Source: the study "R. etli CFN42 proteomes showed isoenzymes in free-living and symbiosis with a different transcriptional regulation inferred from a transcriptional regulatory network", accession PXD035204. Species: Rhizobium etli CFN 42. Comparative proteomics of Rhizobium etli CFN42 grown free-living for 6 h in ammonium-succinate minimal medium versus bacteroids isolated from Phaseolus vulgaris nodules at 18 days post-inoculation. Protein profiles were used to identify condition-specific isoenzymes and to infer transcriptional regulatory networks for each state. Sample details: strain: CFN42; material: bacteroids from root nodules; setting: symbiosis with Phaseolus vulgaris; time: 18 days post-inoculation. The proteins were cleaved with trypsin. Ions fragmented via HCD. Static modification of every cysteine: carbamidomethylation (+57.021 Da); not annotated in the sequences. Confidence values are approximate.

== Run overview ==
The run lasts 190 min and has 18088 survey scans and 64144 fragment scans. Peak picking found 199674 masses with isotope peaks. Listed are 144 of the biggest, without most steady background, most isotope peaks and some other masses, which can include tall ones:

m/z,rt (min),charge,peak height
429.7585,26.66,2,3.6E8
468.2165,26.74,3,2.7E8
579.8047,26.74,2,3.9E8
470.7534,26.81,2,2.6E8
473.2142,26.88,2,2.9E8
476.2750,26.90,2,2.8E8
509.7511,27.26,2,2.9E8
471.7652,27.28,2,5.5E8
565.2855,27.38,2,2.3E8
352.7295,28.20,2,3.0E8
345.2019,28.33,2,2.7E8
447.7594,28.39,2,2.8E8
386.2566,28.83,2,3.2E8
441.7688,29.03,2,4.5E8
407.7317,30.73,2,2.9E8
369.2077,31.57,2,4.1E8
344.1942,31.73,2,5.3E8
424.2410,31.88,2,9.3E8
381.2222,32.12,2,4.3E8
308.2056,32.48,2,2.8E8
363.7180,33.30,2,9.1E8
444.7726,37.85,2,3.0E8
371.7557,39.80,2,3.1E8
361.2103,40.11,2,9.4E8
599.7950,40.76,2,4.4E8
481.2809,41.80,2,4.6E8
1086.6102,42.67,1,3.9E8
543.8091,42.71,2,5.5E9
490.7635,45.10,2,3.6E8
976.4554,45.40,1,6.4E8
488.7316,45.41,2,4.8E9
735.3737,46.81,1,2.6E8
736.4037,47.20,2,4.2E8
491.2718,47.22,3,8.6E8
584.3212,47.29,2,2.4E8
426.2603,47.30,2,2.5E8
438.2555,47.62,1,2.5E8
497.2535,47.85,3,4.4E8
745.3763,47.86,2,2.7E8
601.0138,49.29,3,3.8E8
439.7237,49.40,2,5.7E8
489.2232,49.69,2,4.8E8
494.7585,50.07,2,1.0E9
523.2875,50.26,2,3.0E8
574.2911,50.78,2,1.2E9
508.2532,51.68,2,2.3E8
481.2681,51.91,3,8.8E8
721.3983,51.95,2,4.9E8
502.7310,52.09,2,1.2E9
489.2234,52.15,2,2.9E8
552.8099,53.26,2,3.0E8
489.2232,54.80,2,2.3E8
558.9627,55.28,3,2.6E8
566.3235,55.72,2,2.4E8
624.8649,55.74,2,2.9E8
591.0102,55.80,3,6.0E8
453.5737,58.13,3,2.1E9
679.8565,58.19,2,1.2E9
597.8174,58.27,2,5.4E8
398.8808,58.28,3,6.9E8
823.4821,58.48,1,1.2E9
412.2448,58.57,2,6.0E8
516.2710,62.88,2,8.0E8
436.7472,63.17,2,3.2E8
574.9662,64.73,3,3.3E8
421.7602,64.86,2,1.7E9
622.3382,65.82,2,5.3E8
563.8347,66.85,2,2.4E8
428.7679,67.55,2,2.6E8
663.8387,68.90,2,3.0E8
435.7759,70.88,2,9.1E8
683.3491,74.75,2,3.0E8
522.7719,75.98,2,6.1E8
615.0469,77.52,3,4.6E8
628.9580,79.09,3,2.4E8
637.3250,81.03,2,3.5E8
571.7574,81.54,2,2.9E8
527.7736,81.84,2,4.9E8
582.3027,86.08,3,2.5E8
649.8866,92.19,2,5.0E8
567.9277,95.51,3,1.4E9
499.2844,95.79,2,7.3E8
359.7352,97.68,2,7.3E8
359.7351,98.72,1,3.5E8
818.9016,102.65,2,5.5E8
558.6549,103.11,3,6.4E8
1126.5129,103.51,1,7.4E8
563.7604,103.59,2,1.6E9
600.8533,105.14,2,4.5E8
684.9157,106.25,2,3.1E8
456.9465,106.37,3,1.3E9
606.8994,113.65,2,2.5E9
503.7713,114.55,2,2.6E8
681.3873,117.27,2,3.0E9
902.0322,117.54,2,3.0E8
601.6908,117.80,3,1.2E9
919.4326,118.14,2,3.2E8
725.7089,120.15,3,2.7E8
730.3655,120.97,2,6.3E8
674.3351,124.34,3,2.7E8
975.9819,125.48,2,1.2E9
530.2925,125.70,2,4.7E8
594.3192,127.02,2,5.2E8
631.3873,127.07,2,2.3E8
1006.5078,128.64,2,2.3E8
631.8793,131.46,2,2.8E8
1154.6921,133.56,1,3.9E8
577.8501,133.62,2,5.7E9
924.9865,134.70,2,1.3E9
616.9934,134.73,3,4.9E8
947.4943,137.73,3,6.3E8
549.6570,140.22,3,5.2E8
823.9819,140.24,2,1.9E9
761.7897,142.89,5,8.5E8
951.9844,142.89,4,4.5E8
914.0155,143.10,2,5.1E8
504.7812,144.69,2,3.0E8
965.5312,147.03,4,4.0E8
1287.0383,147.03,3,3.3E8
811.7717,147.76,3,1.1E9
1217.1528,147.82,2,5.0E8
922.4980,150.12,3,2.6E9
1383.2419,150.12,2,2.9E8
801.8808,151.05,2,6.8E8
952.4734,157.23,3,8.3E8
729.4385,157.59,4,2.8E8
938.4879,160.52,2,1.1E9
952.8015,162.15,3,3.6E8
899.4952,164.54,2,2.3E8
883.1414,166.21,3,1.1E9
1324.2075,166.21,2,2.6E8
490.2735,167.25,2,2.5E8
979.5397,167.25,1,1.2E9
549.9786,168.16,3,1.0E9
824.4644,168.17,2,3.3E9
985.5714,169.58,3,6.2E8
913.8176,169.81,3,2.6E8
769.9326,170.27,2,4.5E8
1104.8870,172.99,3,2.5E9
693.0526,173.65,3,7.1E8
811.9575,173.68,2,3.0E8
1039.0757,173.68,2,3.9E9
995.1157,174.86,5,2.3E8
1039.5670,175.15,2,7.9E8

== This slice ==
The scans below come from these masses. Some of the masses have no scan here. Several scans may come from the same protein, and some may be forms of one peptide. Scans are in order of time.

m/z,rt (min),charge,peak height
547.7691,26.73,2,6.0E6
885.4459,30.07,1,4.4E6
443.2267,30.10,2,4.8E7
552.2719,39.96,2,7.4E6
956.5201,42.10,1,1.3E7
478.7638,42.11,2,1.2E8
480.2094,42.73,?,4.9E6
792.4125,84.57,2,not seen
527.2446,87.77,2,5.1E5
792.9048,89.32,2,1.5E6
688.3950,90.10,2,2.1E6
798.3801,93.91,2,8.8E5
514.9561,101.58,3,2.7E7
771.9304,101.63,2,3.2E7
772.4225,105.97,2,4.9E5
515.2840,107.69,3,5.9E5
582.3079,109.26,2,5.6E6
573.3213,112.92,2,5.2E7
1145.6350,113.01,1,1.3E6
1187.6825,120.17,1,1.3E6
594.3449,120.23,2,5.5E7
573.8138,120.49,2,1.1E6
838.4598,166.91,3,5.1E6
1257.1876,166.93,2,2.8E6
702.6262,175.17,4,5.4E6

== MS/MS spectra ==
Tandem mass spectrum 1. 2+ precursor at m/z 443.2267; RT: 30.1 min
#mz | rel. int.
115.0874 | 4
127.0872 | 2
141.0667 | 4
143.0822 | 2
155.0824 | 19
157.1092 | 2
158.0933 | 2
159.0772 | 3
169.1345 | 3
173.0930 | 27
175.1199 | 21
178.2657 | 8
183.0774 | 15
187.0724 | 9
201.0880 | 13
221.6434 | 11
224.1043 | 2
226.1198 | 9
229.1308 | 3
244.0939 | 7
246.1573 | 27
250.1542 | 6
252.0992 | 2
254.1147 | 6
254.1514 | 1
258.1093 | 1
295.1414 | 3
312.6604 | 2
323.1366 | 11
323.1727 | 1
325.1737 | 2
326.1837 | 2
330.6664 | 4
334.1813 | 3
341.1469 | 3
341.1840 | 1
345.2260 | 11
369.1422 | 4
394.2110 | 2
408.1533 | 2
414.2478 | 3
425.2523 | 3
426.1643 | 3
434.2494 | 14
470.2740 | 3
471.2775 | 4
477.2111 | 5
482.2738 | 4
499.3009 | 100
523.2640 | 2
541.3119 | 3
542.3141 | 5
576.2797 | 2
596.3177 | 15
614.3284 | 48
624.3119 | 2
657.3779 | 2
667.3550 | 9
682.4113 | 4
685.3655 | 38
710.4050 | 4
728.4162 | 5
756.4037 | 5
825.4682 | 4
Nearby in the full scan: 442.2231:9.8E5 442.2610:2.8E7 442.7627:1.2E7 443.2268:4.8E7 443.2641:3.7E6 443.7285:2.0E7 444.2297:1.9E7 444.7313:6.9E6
Explained peaks: 115.0874 = internal AA-CO; 127.0872 = internal GP-CO; 143.0822 = internal AA; 155.0824 = internal GP; 157.1092 = y1-H2O; 158.0933 = y1-NH3; 159.0772 = internal AD-CO; 173.0930 = a2; 175.1199 = y1; 183.0774 = b2-H2O; 187.0724 = internal AD; 201.0880 = b2; 221.6434 = y4++; 229.1308 = y2-NH3; 244.0939 = internal ADG; 246.1573 = y2; 250.1542 = y5++; 254.1147 = b3-H2O; 254.1514 = internal GPV; 258.1093 = internal AAD; 334.1813 = y7-H2O++; 341.1469 = internal ADGP; 345.2260 = y3; 369.1422 = b4-H2O; 425.2523 = y4-NH3; 426.1643 = b5-H2O; 482.2738 = y5-NH3; 499.3009 = y5; 596.3177 = y6-H2O; 614.3284 = y6; 667.3550 = y7-H2O; 685.3655 = y7; 756.4037 = y8
Candidate: EAADGPVAR
Confidence: 99%
Other possibilities: nothing close
Protein: Hypothetical conserved protein (RHE_CH01182, Q2KAZ9)

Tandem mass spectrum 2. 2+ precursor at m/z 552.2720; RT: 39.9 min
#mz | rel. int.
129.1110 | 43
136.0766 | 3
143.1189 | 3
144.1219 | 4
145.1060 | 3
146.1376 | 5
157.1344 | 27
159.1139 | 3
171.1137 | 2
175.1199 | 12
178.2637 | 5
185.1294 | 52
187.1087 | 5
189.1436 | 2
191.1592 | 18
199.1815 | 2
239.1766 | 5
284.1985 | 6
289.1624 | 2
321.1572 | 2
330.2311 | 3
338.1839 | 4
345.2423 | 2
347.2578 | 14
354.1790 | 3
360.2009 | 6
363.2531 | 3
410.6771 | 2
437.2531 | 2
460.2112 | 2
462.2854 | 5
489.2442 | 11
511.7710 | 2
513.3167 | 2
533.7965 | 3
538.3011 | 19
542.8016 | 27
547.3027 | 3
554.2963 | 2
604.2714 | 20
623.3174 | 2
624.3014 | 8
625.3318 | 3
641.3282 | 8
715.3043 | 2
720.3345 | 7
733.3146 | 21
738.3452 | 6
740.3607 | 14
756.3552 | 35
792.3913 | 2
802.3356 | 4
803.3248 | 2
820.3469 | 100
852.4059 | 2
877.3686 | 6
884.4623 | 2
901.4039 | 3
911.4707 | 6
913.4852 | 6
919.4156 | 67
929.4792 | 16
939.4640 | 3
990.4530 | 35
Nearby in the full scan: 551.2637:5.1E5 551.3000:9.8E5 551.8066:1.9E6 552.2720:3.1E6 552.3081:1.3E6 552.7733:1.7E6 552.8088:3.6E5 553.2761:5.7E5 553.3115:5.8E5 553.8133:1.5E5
Explained peaks: 143.1189 = internal AV-CO; 157.1344 = a2; 159.1139 = internal VS-CO; 171.1137 = internal AV; 175.1199 = y1; 185.1294 = b2; 187.1087 = internal VS; 284.1985 = b3; 289.1624 = y2; 360.2009 = y3; 410.6771 = y7++; 460.2112 = y8++; 489.2442 = y4; 604.2714 = y5; 715.3043 = y6-H2O; 733.3146 = y6; 802.3356 = y7-H2O; 803.3248 = y7-NH3; 820.3469 = y7; 901.4039 = y8-H2O; 919.4156 = y8; 990.4530 = y9
Candidate: IAVSEDEANR
Confidence: 99%
Other possibilities: nothing close
Protein: Aspartyl/glutamyl-tRNA(Asn/Gln) amidotransferase subunit C (gatC, Q2K940)

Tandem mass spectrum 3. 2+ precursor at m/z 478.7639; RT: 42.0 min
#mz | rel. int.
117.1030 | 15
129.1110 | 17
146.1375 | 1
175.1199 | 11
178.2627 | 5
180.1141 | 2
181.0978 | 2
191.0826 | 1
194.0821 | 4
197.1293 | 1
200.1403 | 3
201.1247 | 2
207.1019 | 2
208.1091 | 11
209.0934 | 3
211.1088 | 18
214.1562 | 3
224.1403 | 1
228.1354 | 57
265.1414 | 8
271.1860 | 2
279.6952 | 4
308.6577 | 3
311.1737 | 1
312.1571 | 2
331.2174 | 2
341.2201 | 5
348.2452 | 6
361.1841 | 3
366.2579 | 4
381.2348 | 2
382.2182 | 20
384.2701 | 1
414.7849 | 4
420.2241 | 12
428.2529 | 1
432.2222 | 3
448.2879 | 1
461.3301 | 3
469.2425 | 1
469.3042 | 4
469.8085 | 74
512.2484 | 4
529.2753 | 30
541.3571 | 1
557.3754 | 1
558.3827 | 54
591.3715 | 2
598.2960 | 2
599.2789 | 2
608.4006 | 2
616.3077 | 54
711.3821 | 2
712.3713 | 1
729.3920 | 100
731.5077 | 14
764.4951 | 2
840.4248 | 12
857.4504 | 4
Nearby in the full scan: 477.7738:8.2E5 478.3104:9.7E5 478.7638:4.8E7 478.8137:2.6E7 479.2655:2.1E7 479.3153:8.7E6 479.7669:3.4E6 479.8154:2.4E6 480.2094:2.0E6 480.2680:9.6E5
Explained peaks: 175.1199 = y1; 200.1403 = a2; 201.1247 = internal IS; 211.1088 = b2-NH3; 228.1354 = b2; 265.1414 = y5++; 308.6577 = y6++; 341.2201 = b3; 361.1841 = y3; 420.2241 = y8-H2O++; 428.2529 = b4; 432.2222 = y4; 512.2484 = y5-NH3; 529.2753 = y5; 598.2960 = y6-H2O; 599.2789 = y6-NH3; 616.3077 = y6; 711.3821 = y7-H2O; 712.3713 = y7-NH3; 729.3920 = y7; 840.4248 = y8-NH3; 857.4504 = y8
Candidate: VQISPAGER
Confidence: 99%
Other possibilities: nothing close
Protein: Exopolysaccharide export protein (pssN, Q2K587)

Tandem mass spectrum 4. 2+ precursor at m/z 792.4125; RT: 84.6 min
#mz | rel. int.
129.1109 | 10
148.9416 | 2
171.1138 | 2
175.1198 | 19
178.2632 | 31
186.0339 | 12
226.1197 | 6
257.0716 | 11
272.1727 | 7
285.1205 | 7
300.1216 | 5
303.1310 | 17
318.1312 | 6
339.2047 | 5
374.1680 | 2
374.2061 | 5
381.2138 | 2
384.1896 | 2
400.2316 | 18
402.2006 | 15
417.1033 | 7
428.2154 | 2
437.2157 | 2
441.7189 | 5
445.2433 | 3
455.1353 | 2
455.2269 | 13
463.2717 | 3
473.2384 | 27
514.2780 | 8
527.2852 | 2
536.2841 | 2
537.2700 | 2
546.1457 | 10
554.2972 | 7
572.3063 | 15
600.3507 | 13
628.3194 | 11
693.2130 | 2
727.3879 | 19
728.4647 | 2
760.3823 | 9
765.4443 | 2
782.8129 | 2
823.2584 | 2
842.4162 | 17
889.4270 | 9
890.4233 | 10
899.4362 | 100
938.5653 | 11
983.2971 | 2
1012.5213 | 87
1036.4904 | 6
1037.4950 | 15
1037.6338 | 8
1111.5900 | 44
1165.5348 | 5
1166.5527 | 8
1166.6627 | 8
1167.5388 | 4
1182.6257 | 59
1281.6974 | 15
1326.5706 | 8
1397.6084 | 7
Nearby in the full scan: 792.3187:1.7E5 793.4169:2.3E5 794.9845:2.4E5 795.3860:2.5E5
Explained peaks: 171.1138 = internal VA; 175.1198 = y1; 226.1197 = internal PQ; 285.1205 = b3-H2O; 303.1310 = b3; 374.2061 = a4; 384.1896 = b4-H2O; 400.2316 = y3; 402.2006 = b4; 445.2433 = a5; 455.2269 = b5-H2O; 473.2384 = b5; 514.2780 = y4; 554.2972 = b6-H2O; 572.3063 = b6; 628.3194 = y5; 727.3879 = y6; 842.4162 = y7; 899.4362 = y8; 1012.5213 = y9; 1111.5900 = y10; 1182.6257 = y11; 1281.6974 = y12
Candidate: SSQVAVLGDVNNPQR
Confidence: 99%
Other possibilities: nothing close
Protein: Exopolysaccharide export protein (pssN, Q2K587)

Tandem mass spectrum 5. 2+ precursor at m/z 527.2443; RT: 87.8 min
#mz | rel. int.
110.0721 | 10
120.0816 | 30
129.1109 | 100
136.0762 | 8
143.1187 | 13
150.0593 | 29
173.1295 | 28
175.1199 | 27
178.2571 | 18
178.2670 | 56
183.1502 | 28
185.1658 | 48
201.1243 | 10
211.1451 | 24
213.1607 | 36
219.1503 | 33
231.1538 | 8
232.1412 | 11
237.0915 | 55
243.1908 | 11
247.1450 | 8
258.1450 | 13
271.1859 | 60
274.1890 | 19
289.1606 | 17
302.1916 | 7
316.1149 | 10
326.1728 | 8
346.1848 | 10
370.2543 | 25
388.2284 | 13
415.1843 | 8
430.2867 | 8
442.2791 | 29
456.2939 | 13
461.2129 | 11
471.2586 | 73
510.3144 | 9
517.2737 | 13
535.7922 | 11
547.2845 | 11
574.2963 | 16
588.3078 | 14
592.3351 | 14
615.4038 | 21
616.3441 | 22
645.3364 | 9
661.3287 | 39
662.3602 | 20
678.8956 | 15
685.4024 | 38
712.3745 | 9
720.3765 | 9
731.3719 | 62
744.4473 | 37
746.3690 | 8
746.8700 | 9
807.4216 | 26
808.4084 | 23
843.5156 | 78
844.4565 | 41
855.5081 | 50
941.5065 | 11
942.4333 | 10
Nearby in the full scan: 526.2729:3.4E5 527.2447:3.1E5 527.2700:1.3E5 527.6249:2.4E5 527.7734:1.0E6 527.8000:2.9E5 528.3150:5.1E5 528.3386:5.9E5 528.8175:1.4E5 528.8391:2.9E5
Explained peaks: 120.0816 = imm F; 175.1199 = y1; 232.1412 = y2; 346.1848 = y3; 461.2129 = y4; 574.2963 = y5; 661.3287 = y6
Candidate: GGMFSLDNGR
Confidence: 90%
Other possibilities: nothing close
Protein: Hypothetical conserved protein (RHE_CH03724, Q2K3V7)

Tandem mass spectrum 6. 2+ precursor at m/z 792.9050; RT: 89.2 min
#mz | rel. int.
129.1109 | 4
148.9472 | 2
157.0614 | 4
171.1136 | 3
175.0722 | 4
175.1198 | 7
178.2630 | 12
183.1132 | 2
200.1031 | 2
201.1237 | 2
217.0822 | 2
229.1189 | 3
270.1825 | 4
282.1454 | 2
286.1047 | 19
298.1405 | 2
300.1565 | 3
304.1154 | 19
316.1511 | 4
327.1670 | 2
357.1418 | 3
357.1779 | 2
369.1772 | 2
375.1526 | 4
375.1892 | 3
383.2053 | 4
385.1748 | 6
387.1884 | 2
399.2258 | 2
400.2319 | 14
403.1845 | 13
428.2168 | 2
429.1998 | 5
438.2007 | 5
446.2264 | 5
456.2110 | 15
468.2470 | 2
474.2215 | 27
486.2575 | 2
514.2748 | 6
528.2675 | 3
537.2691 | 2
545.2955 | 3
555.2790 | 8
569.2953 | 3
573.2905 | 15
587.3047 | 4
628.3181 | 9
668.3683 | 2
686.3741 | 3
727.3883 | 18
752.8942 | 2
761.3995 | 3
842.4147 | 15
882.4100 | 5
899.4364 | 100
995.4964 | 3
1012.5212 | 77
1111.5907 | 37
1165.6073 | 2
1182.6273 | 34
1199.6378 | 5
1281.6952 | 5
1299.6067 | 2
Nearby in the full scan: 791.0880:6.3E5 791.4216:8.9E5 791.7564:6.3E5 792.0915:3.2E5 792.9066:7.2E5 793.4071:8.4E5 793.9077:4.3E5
Compared with scan 4, the neutral mass is about 0.98 Da heavier. Recurring here: scan 4's y5, y6, y7, y8, y9, y10, y11 and y12. Moved by the same mass: scan 4's b3 to 304.1154, b4 to 403.1845, b5 to 474.2215, b6 to 573.2905.
Explained peaks: 157.0614 = b2-H2O; 171.1136 = internal VA; 175.0722 = b2; 175.1198 = y1; 201.1237 = internal Q(deam)V-CO; 217.0822 = internal SQ(deam); 229.1189 = internal Q(deam)V; 270.1825 = internal VAV; 286.1047 = b3-H2O; 298.1405 = internal SQ(deam)V-H2O; 300.1565 = internal Q(deam)VA; 304.1154 = b3; 316.1511 = internal SQ(deam)V; 375.1892 = a4; 383.2053 = y3-NH3; 385.1748 = b4-H2O; 387.1884 = internal SQ(deam)VA; 399.2258 = internal Q(deam)VAV; 400.2319 = y3; 403.1845 = b4; 446.2264 = a5; 456.2110 = b5-H2O; 474.2215 = b5; 514.2748 = y4; 545.2955 = a6; 555.2790 = b6-H2O; 573.2905 = b6; 628.3181 = y5; 668.3683 = b7-H2O; 686.3741 = b7; 727.3883 = y6; 842.4147 = y7; 882.4100 = y8-NH3; 899.4364 = y8; 995.4964 = y9-NH3; 1012.5212 = y9; 1111.5907 = y10; 1165.6073 = y11-NH3; 1182.6273 = y11; 1281.6952 = y12
Candidate: SSQ(deam)VAVLGDVNNPQR
Confidence: 99%
Other possibilities: nothing close
Protein: Exopolysaccharide export protein (pssN, Q2K587)

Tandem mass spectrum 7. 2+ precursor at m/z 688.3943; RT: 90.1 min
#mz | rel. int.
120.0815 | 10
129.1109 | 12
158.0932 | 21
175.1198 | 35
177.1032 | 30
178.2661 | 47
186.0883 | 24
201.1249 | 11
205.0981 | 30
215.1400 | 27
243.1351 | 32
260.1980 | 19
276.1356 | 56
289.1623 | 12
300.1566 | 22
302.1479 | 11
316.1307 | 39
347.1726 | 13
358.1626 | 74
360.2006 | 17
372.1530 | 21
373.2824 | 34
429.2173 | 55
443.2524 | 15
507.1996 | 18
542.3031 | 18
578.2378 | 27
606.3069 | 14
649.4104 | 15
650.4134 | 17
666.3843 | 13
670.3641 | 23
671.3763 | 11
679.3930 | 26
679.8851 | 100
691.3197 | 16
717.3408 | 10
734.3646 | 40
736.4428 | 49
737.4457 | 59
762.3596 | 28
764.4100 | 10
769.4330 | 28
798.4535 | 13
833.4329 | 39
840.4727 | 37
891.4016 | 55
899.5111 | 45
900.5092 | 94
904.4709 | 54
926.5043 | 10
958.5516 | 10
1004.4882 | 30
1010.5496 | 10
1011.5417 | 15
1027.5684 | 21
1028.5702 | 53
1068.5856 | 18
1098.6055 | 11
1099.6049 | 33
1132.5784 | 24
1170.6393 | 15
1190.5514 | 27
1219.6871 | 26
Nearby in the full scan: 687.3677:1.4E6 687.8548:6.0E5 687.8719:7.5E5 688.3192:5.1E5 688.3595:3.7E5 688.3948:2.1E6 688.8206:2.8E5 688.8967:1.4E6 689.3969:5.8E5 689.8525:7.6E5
Explained peaks: 120.0815 = imm F; 129.1109 = a1; 158.0932 = y1-NH3; 175.1198 = y1; 302.1479 = y3-NH3; 679.3930 = p-H2O++; 679.8851 = p-NH3++; 769.4330 = y9-H2O; 840.4727 = y10-H2O; 958.5516 = b10; 1219.6871 = y13
Candidate: RTFLALGAAGVSGR
Confidence: 60%
Other possibilities: nothing close
Protein: Exopolysaccharide export protein (pssN, Q2K587), if the peptide is right
Likely co-fragmented peptide: LEDIAVQM(ox)VAGGR (2+, m/z 687.86): 243.1351 = b2; 289.1623 = y3; 358.1626 = b3; 360.2006 = y4; 606.3069 = y6; 734.3646 = y7; 833.4329 = y8; 904.4709 = y9; 1132.5784 = y11

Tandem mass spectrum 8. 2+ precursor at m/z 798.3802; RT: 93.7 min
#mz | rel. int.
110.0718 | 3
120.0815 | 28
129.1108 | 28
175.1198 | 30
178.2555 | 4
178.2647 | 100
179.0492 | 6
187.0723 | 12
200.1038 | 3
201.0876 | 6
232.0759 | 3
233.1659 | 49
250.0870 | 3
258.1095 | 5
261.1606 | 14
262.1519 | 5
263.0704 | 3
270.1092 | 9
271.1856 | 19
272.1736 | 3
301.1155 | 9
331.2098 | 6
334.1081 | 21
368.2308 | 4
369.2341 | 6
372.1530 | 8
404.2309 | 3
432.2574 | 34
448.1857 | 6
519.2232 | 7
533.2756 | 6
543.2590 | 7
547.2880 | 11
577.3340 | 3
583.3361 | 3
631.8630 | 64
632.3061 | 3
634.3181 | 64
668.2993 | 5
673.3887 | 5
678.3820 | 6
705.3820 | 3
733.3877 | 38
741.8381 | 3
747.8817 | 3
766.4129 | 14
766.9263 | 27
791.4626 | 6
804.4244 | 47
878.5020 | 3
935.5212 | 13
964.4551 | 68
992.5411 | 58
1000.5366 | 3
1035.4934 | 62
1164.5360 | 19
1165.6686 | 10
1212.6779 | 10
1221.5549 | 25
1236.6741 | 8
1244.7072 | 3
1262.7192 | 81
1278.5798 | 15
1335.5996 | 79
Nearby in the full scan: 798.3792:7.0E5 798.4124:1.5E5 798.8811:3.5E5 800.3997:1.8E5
Explained peaks: 120.0815 = imm F; 175.1198 = y1; 187.0723 = internal GE; 201.0876 = internal EA; 232.0759 = internal AC; 233.1659 = a2; 258.1095 = internal GEA; 261.1606 = b2; 301.1155 = internal GGGE; 331.2098 = y3; 432.2574 = y4; 543.2590 = b6-H2O; 547.2880 = y5; 632.3061 = b7; 634.3181 = y6; 668.2993 = y14++; 733.3877 = y7; 741.8381 = y15++; 804.4244 = y8; 964.4551 = y9; 1035.4934 = y10; 1164.5360 = y11; 1221.5549 = y12; 1278.5798 = y13; 1335.5996 = y14
Candidate: LFGGGEACAVSDTGVR
Confidence: 99%
Other possibilities: nothing close
Protein: Hypothetical conserved protein (RHE_CH03724, Q2K3V7)

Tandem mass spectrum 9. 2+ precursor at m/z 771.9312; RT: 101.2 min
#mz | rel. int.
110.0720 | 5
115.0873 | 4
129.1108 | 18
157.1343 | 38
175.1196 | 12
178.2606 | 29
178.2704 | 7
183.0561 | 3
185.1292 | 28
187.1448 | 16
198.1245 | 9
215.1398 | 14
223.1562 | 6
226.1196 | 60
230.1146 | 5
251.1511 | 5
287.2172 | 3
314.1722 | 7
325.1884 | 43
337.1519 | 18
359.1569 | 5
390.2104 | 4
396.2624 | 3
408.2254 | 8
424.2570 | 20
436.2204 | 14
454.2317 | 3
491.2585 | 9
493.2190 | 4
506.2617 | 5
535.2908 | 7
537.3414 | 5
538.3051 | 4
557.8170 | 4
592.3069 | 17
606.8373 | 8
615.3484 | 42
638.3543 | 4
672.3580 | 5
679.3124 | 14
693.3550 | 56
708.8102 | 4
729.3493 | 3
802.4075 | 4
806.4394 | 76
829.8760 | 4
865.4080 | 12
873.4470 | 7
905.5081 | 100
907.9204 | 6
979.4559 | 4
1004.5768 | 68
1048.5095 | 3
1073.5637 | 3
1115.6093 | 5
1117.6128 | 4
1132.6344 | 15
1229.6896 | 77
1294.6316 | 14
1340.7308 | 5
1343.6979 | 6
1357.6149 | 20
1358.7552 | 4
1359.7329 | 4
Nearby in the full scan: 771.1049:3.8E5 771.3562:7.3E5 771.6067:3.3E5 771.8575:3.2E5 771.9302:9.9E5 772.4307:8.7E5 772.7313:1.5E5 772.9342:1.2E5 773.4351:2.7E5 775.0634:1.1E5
Explained peaks: 157.1343 = a2; 175.1196 = y1; 185.1292 = b2; 187.1448 = internal IT-CO; 198.1245 = internal PQ-CO; 215.1398 = internal IT; 226.1196 = internal PQ; 314.1722 = b3; 325.1884 = internal PQV; 390.2104 = y3; 424.2570 = internal PQVV; 454.2317 = internal EPQV; 491.2585 = y4; 537.3414 = internal PQVVI; 557.8170 = y10-H2O++; 592.3069 = y5; 606.8373 = y11-NH3++; 615.3484 = y11++; 638.3543 = b6; 693.3550 = y6; 806.4394 = y7; 905.5081 = y8; 1004.5768 = y9; 1115.6093 = y10-NH3; 1132.6344 = y10; 1229.6896 = y11; 1340.7308 = y12-H2O
Candidate: AIEPQVVITTTTNR
Confidence: 99%
Other possibilities: nothing close
Protein: Exopolysaccharide export protein (pssN, Q2K587)

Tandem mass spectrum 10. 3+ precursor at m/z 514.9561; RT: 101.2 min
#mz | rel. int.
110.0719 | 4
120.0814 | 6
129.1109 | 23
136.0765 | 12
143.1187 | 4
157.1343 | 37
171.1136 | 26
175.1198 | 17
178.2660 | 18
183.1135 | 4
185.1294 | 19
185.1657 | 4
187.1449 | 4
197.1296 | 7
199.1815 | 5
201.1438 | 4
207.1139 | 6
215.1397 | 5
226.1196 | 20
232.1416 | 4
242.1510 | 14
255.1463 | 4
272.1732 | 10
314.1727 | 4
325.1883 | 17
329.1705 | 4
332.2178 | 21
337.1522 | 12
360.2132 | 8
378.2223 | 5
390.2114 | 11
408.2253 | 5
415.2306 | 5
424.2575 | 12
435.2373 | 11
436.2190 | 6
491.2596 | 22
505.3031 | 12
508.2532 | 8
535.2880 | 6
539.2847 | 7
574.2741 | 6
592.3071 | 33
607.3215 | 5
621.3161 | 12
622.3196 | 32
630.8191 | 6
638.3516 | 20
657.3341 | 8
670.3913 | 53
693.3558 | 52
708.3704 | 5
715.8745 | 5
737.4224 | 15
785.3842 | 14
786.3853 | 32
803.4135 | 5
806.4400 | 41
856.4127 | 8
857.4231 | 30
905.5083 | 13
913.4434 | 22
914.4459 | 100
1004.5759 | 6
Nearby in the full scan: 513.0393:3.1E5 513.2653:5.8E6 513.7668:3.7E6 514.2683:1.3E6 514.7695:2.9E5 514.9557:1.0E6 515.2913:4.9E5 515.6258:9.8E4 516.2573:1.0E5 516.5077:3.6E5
The same neutral mass as scan 9, at another charge and at about the same time. Shared peaks include scan 9's y1, y3, y4, y5, y6, y7, y8 and y9.
Explained peaks: 157.1343 = a2; 175.1198 = y1; 185.1294 = b2; 314.1727 = b3; 325.1883 = internal PQV; 390.2114 = y3; 424.2575 = internal PQVV; 491.2596 = y4; 539.2847 = b5; 592.3071 = y5; 638.3516 = b6; 693.3558 = y6; 737.4224 = b7; 806.4400 = y7; 905.5083 = y8; 1004.5759 = y9
Candidate: AIEPQVVITTTTNR
Confidence: 99%
Other possibilities: nothing close
Protein: Exopolysaccharide export protein (pssN, Q2K587)

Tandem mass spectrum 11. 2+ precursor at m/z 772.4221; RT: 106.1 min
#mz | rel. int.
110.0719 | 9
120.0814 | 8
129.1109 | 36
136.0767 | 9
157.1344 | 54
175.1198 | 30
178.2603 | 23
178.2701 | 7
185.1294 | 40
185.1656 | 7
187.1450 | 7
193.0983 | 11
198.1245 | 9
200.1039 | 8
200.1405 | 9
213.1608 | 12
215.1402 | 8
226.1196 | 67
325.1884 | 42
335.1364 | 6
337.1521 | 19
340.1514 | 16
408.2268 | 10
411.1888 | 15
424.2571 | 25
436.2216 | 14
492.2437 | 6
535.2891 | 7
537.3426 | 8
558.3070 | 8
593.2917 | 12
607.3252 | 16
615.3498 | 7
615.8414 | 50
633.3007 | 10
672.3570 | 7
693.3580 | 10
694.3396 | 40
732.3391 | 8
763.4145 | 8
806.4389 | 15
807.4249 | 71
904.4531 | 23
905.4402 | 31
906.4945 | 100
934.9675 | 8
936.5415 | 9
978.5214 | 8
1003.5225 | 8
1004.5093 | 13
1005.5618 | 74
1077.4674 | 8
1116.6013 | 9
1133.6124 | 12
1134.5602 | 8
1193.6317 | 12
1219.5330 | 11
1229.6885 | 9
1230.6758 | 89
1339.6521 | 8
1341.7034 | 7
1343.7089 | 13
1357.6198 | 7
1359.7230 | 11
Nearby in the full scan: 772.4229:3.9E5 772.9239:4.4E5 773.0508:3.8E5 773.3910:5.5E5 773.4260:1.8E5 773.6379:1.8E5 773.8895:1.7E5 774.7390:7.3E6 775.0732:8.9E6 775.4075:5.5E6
Compared with scan 9, this peptide measures about 0.98 Da heavier. Shared peaks include scan 9's b2 and y1. Shifted by that mass: that scan's y4 to 492.2437, y5 to 593.2917, y6 to 694.3396, y7 to 807.4249, y8 to 906.4945.
Explained peaks: 157.1344 = a2; 175.1198 = y1; 185.1294 = b2; 185.1656 = internal VI-CO; 187.1450 = internal IT-CO; 198.1245 = internal PQ-CO; 213.1608 = internal VI; 215.1402 = internal IT; 226.1196 = internal PQ; 325.1884 = internal PQV; 424.2571 = internal PQVV; 492.2437 = y4; 537.3426 = internal PQVVI; 558.3070 = y10-H2O++; 593.2917 = y5; 607.3252 = y11-NH3++; 615.8414 = y11++; 694.3396 = y6; 763.4145 = p-H2O++; 807.4249 = y7; 906.4945 = y8; 1005.5618 = y9; 1116.6013 = y10-NH3; 1133.6124 = y10; 1230.6758 = y11; 1341.7034 = y12-H2O; 1359.7230 = y12
Candidate: AIEPQVVITTTTN(deam)R
Confidence: 95%
Other possibilities: nothing close
Protein: Exopolysaccharide export protein (pssN, Q2K587)

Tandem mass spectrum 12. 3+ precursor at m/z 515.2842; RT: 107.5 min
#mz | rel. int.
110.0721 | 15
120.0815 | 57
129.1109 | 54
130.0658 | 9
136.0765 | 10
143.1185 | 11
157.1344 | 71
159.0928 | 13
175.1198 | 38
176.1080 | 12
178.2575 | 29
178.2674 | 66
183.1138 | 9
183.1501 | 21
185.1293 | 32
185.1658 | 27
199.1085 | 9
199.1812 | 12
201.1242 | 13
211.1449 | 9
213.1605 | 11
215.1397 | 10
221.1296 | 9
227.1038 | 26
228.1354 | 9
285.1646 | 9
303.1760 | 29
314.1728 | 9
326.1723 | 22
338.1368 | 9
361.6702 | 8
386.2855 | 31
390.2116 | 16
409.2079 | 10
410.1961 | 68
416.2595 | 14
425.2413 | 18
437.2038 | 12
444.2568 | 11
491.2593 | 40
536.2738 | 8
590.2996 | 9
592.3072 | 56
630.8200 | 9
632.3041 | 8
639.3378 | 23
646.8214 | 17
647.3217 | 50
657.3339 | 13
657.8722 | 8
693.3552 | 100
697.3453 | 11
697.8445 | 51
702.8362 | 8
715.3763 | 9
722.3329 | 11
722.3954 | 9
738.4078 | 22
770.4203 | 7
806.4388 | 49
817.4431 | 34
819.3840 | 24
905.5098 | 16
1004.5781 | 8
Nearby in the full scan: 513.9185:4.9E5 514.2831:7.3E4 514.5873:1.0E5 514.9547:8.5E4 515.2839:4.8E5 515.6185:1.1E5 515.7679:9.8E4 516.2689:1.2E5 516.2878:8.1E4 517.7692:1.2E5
Against scan 9, the neutral mass is about 0.98 Da heavier. The peaks in common include scan 9's y1, y3, y4, y5, y6, y7, y8 and y9. Shifted by that mass: scan 9's b6 to 639.3378.
Explained peaks: 157.1344 = a2; 175.1198 = y1; 185.1293 = b2; 314.1728 = b3; 326.1723 = internal PQ(deam)V; 390.2116 = y3; 425.2413 = internal PQ(deam)VV; 444.2568 = y8-H2O++; 491.2593 = y4; 592.3072 = y5; 639.3378 = b6; 693.3552 = y6; 738.4078 = b7; 806.4388 = y7; 905.5098 = y8; 1004.5781 = y9
Candidate: AIEPQ(deam)VVITTTTNR
Confidence: 95%
Other possibilities: nothing close
Protein: Exopolysaccharide export protein (pssN, Q2K587)

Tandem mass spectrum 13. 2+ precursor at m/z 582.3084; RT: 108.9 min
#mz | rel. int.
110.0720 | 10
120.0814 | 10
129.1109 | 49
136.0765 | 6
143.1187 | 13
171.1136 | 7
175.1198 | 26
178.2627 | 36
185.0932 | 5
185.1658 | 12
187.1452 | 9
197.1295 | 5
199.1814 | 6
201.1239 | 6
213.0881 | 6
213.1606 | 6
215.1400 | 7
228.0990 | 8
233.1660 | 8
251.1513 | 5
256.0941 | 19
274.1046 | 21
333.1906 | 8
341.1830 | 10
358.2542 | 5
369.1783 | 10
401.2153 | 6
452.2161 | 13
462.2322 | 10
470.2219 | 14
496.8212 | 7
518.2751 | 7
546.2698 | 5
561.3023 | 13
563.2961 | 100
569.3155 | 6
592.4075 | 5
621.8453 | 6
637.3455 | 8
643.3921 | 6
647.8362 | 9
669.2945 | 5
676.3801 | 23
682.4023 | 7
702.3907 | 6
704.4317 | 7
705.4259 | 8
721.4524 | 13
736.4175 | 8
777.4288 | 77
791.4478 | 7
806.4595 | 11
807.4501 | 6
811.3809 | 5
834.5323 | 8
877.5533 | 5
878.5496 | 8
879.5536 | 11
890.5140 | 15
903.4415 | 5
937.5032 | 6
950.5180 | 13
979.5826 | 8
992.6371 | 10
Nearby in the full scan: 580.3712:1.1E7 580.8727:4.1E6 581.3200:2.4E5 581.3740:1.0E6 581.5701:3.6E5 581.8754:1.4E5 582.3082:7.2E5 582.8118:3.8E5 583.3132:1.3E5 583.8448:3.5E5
Explained peaks: 136.0765 = imm Y; 175.1198 = y1; 256.0941 = b3-H2O; 274.1046 = b3; 369.1783 = b4-H2O; 470.2219 = b5-H2O; 546.2698 = y5-NH3; 563.2961 = y5; 676.3801 = y6; 777.4288 = y7; 890.5140 = y8
Candidate: N(deam)GTITIPYAGR
Confidence: 98%
Other possibilities: nothing close
Protein: Exopolysaccharide export protein (pssN, Q2K587)

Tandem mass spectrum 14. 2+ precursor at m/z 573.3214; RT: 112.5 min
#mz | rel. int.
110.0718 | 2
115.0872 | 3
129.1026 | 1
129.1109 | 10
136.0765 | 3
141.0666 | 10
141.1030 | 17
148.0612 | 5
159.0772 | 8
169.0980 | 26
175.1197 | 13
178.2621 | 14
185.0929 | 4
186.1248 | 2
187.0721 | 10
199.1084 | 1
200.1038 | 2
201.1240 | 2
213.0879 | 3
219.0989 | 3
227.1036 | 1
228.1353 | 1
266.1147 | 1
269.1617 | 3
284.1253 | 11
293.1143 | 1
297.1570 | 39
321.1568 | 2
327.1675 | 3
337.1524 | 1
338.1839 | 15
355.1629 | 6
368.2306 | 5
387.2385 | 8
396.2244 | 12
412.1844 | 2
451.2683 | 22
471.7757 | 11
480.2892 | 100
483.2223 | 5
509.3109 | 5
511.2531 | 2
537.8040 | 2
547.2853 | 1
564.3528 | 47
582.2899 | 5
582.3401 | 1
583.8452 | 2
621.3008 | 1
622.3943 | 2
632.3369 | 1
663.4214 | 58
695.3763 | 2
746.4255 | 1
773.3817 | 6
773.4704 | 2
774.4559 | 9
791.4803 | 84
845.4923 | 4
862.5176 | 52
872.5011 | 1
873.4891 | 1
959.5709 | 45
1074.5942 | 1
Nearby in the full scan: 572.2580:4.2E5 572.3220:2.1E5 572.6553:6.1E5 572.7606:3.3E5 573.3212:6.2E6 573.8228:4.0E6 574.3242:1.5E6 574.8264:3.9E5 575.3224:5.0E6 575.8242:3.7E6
Explained peaks: 136.0765 = imm Y; 141.1030 = internal PA-CO; 159.0772 = a2; 169.0980 = internal PA; 175.1197 = y1; 185.0929 = internal DP-CO; 187.0721 = b2; 200.1038 = internal AQ; 213.0879 = internal DP; 228.1353 = internal QV; 266.1147 = b3-H2O; 284.1253 = b3; 297.1570 = internal PAQ; 321.1568 = y2-NH3; 327.1675 = a4; 337.1524 = b4-H2O; 338.1839 = y2; 355.1629 = b4; 396.2244 = internal PAQV; 412.1844 = internal DPAQ; 451.2683 = y3; 471.7757 = y8-NH3++; 480.2892 = y8++; 483.2223 = b5; 509.3109 = internal PAQVL; 537.8040 = y9++; 564.3528 = y4; 582.2899 = b6; 622.3943 = internal PAQVLL; 663.4214 = y5; 695.3763 = b7; 774.4559 = y6-NH3; 791.4803 = y6; 845.4923 = y7-NH3; 862.5176 = y7; 959.5709 = y8; 1074.5942 = y9
Candidate: ADPAQVLLYR
Confidence: 99%
Other possibilities: nothing close
Protein: Exopolysaccharide export protein (pssN, Q2K587)

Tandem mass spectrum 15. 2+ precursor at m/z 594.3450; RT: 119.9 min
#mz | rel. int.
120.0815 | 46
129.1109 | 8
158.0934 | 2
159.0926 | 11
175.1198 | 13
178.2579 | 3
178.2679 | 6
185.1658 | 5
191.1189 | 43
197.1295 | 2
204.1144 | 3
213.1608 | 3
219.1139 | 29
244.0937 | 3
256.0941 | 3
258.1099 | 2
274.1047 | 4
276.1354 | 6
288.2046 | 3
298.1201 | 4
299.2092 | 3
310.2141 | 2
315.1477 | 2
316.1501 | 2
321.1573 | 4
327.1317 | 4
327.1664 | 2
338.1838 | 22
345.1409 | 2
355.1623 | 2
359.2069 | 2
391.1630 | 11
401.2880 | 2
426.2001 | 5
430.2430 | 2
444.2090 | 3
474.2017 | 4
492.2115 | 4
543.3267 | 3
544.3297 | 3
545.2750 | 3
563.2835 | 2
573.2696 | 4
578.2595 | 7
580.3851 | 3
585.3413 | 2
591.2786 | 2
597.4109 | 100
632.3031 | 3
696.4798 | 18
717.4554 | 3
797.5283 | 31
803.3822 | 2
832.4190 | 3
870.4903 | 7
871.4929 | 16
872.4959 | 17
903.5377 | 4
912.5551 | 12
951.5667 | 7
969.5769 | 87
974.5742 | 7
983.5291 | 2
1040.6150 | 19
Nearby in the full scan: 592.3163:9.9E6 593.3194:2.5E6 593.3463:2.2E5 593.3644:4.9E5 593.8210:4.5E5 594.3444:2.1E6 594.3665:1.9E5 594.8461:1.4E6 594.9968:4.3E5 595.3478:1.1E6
Explained peaks: 120.0815 = imm F; 158.0934 = y1-NH3; 175.1198 = y1; 185.1658 = internal VI-CO; 191.1189 = a2; 197.1295 = internal VP; 213.1608 = internal VI; 219.1139 = b2; 244.0937 = internal AGD; 256.0941 = internal GDT-H2O; 274.1047 = internal GDT; 276.1354 = b3; 288.2046 = y2; 299.2092 = y5++; 310.2141 = internal PVI; 316.1501 = internal DTV; 345.1409 = internal AGDT; 391.1630 = b4; 401.2880 = y3; 474.2017 = b5-H2O; 492.2115 = b5; 563.2835 = a6; 573.2696 = b6-H2O; 580.3851 = y5-NH3; 585.3413 = p-H2O++; 591.2786 = b6; 597.4109 = y5; 696.4798 = y6; 797.5283 = y7; 912.5551 = y8; 951.5667 = y9-H2O; 969.5769 = y9; 1040.6150 = y10
Candidate: FAGDTVPVIIR
Confidence: 99%
Other possibilities: nothing close
Protein: Exopolysaccharide export protein (pssN, Q2K587)

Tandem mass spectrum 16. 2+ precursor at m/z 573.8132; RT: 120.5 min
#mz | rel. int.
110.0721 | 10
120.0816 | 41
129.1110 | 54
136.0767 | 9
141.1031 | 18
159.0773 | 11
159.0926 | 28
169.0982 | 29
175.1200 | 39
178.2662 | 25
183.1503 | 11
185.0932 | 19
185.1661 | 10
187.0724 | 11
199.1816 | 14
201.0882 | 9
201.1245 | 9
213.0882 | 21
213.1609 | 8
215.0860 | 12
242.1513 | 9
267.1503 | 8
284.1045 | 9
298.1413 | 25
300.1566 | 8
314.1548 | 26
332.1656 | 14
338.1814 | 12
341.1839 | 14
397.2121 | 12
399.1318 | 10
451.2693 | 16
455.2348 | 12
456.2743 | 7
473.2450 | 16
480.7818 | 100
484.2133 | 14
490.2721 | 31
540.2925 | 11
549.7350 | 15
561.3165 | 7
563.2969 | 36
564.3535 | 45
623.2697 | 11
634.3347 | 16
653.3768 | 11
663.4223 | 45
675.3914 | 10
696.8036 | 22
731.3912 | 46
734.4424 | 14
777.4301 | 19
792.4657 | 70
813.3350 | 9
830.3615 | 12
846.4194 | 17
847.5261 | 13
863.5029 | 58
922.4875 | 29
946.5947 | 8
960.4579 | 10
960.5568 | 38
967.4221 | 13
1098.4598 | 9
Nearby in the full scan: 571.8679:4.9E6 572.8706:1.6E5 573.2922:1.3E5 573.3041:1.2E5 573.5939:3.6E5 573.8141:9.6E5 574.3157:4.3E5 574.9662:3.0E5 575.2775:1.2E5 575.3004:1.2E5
Relative to scan 14, the neutral mass is about 0.98 Da heavier. The peaks in common include scan 14's b2, y1, y2, y3, y4 and y5. Moved by the same mass, divided by the ion's charge: scan 14's y6 to 792.4657, y7 to 863.5029, y8 to 960.5568, y8++ to 480.7818.
Explained peaks: 136.0767 = imm Y; 159.0773 = a2; 175.1200 = y1; 187.0724 = b2; 298.1413 = internal PAQ(deam); 300.1566 = internal AQ(deam)V; 338.1814 = y2; 397.2121 = internal PAQ(deam)V; 451.2693 = y3; 480.7818 = y8++; 564.3535 = y4; 663.4223 = y5; 792.4657 = y6; 863.5029 = y7; 960.5568 = y8
Candidate: ADPAQ(deam)VLLYR
Confidence: 99%
Other possibilities: nothing close
Protein: Exopolysaccharide export protein (pssN, Q2K587)

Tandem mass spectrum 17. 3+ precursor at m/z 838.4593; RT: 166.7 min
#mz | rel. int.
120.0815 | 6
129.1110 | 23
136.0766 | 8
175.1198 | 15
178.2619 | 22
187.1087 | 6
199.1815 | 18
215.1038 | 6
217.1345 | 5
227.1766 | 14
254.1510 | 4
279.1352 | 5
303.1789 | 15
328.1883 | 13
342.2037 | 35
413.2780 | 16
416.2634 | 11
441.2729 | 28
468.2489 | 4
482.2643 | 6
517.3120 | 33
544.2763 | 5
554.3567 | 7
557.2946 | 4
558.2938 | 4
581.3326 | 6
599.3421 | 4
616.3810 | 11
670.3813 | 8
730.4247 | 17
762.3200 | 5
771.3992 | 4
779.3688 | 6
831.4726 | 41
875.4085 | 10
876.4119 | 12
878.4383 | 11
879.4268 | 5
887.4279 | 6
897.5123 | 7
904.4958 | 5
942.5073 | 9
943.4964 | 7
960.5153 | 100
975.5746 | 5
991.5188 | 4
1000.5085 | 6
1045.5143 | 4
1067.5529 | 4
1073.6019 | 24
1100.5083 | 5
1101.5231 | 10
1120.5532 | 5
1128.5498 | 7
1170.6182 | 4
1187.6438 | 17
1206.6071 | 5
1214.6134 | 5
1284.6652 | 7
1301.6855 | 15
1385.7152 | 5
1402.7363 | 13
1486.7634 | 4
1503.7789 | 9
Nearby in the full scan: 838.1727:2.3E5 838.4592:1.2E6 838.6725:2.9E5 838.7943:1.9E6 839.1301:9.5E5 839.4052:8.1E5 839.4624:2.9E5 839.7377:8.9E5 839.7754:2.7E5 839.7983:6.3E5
Explained peaks: 175.1198 = y1; 187.1087 = internal DV-CO; 199.1815 = a2; 215.1038 = internal DV; 227.1766 = b2; 303.1789 = y2; 328.1883 = internal LDV; 342.2037 = b3; 413.2780 = a4; 416.2634 = y3; 441.2729 = b4; 517.3120 = y4; 554.3567 = b5; 616.3810 = y5; 730.4247 = y6; 831.4726 = y7; 897.5123 = b10; 942.5073 = y8-H2O; 943.4964 = y8-NH3; 960.5153 = y8; 1073.6019 = y9; 1170.6182 = y10-NH3; 1187.6438 = y10; 1284.6652 = y11-NH3; 1301.6855 = y11; 1385.7152 = y12-NH3; 1402.7363 = y12; 1486.7634 = y13-NH3; 1503.7789 = y13
Candidate: ILDVISAAGGLTTNNIETNVTLQR
Confidence: 99%
Other possibilities: nothing close
Protein: Exopolysaccharide export protein (pssN, Q2K587)

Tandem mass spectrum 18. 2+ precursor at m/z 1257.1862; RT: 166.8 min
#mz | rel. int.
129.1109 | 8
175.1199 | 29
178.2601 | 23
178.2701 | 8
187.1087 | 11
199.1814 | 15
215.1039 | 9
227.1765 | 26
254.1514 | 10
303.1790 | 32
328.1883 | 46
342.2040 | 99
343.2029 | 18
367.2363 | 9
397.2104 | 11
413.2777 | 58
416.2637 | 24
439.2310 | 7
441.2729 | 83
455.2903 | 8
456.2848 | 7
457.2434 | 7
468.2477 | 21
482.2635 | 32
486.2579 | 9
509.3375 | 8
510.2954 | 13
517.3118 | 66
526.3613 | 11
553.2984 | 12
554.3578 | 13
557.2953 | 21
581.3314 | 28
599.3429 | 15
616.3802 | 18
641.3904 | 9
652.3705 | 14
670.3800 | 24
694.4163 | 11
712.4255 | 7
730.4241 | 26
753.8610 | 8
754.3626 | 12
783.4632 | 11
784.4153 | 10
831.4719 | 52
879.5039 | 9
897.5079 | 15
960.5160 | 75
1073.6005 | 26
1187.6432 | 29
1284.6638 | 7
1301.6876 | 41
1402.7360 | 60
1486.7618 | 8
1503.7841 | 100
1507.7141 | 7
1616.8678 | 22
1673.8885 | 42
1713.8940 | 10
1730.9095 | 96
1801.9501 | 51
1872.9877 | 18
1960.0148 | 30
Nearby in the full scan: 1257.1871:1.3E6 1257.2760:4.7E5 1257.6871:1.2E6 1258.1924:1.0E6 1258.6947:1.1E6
The same neutral mass as scan 17, in a different charge state and at about the same time. The peaks in common include scan 17's y6, y7, y8, y9, y10, y11, y12 and y13.
Explained peaks: 175.1199 = y1; 187.1087 = internal DV-CO; 199.1814 = a2; 215.1039 = internal DV; 227.1765 = b2; 303.1790 = y2; 328.1883 = internal LDV; 342.2040 = b3; 413.2777 = a4; 416.2637 = y3; 441.2729 = b4; 517.3118 = y4; 526.3613 = a5; 554.3578 = b5; 616.3802 = y5; 641.3904 = b6; 694.4163 = b7-H2O; 712.4255 = b7; 730.4241 = y6; 783.4632 = b8; 831.4719 = y7; 879.5039 = b10-H2O; 897.5079 = b10; 960.5160 = y8; 1073.6005 = y9; 1187.6432 = y10; 1284.6638 = y11-NH3; 1301.6876 = y11; 1402.7360 = y12; 1486.7618 = y13-NH3; 1503.7841 = y13; 1616.8678 = y14; 1673.8885 = y15; 1713.8940 = y16-NH3; 1730.9095 = y16; 1801.9501 = y17; 1872.9877 = y18; 1960.0148 = y19
Candidate: ILDVISAAGGLTTNNIETNVTLQR
Confidence: 99%
Other possibilities: nothing close
Protein: Exopolysaccharide export protein (pssN, Q2K587)

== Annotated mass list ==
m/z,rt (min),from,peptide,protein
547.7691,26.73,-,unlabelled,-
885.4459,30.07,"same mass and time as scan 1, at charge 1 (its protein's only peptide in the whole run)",EAADGPVAR,Hypothetical conserved protein (Q2KAZ9) (rests on one peptide)
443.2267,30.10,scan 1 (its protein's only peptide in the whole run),EAADGPVAR,Hypothetical conserved protein (Q2KAZ9) (rests on one peptide)
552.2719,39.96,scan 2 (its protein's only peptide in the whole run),IAVSEDEANR,gatC (rests on one peptide)
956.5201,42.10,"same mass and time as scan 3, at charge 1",VQISPAGER,pssN
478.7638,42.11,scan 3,VQISPAGER,pssN
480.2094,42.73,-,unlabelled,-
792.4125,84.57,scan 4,SSQVAVLGDVNNPQR,pssN
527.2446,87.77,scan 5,GGMFSLDNGR,Hypothetical conserved protein (Q2K3V7)
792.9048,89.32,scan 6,SSQ(deam)VAVLGDVNNPQR,pssN
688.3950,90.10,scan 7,RTFLALGAAGVSGR (uncertain),"pssN, if the peptide is right"
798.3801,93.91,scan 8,LFGGGEACAVSDTGVR,Hypothetical conserved protein (Q2K3V7)
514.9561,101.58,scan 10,AIEPQVVITTTTNR,pssN
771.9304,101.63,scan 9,AIEPQVVITTTTNR,pssN
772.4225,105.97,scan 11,AIEPQVVITTTTN(deam)R,pssN
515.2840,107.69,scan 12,AIEPQ(deam)VVITTTTNR,pssN
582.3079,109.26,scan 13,N(deam)GTITIPYAGR,pssN
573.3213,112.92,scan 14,ADPAQVLLYR,pssN
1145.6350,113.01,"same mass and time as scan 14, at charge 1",ADPAQVLLYR,pssN
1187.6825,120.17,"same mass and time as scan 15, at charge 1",FAGDTVPVIIR,pssN
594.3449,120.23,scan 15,FAGDTVPVIIR,pssN
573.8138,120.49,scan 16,ADPAQ(deam)VLLYR,pssN
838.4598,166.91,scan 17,ILDVISAAGGLTTNNIETNVTLQR,pssN
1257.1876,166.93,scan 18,ILDVISAAGGLTTNNIETNVTLQR,pssN
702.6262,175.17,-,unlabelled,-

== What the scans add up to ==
- Scans 3, 4, 6, 9, 10, 11, 12, 13, 14, 15, 16, 17 and 18: 7 peptides of Exopolysaccharide export protein (pssN, Q2K587). These scans cover residues 134-144, 167-228, 301-310 and 327-337 of its 403 residues. Scan 7 may belong here too.
- Scans 5 and 8: 2 peptides of Hypothetical conserved protein (RHE_CH03724, Q2K3V7). These scans cover residues 94-103 and 113-128 of its 130 residues.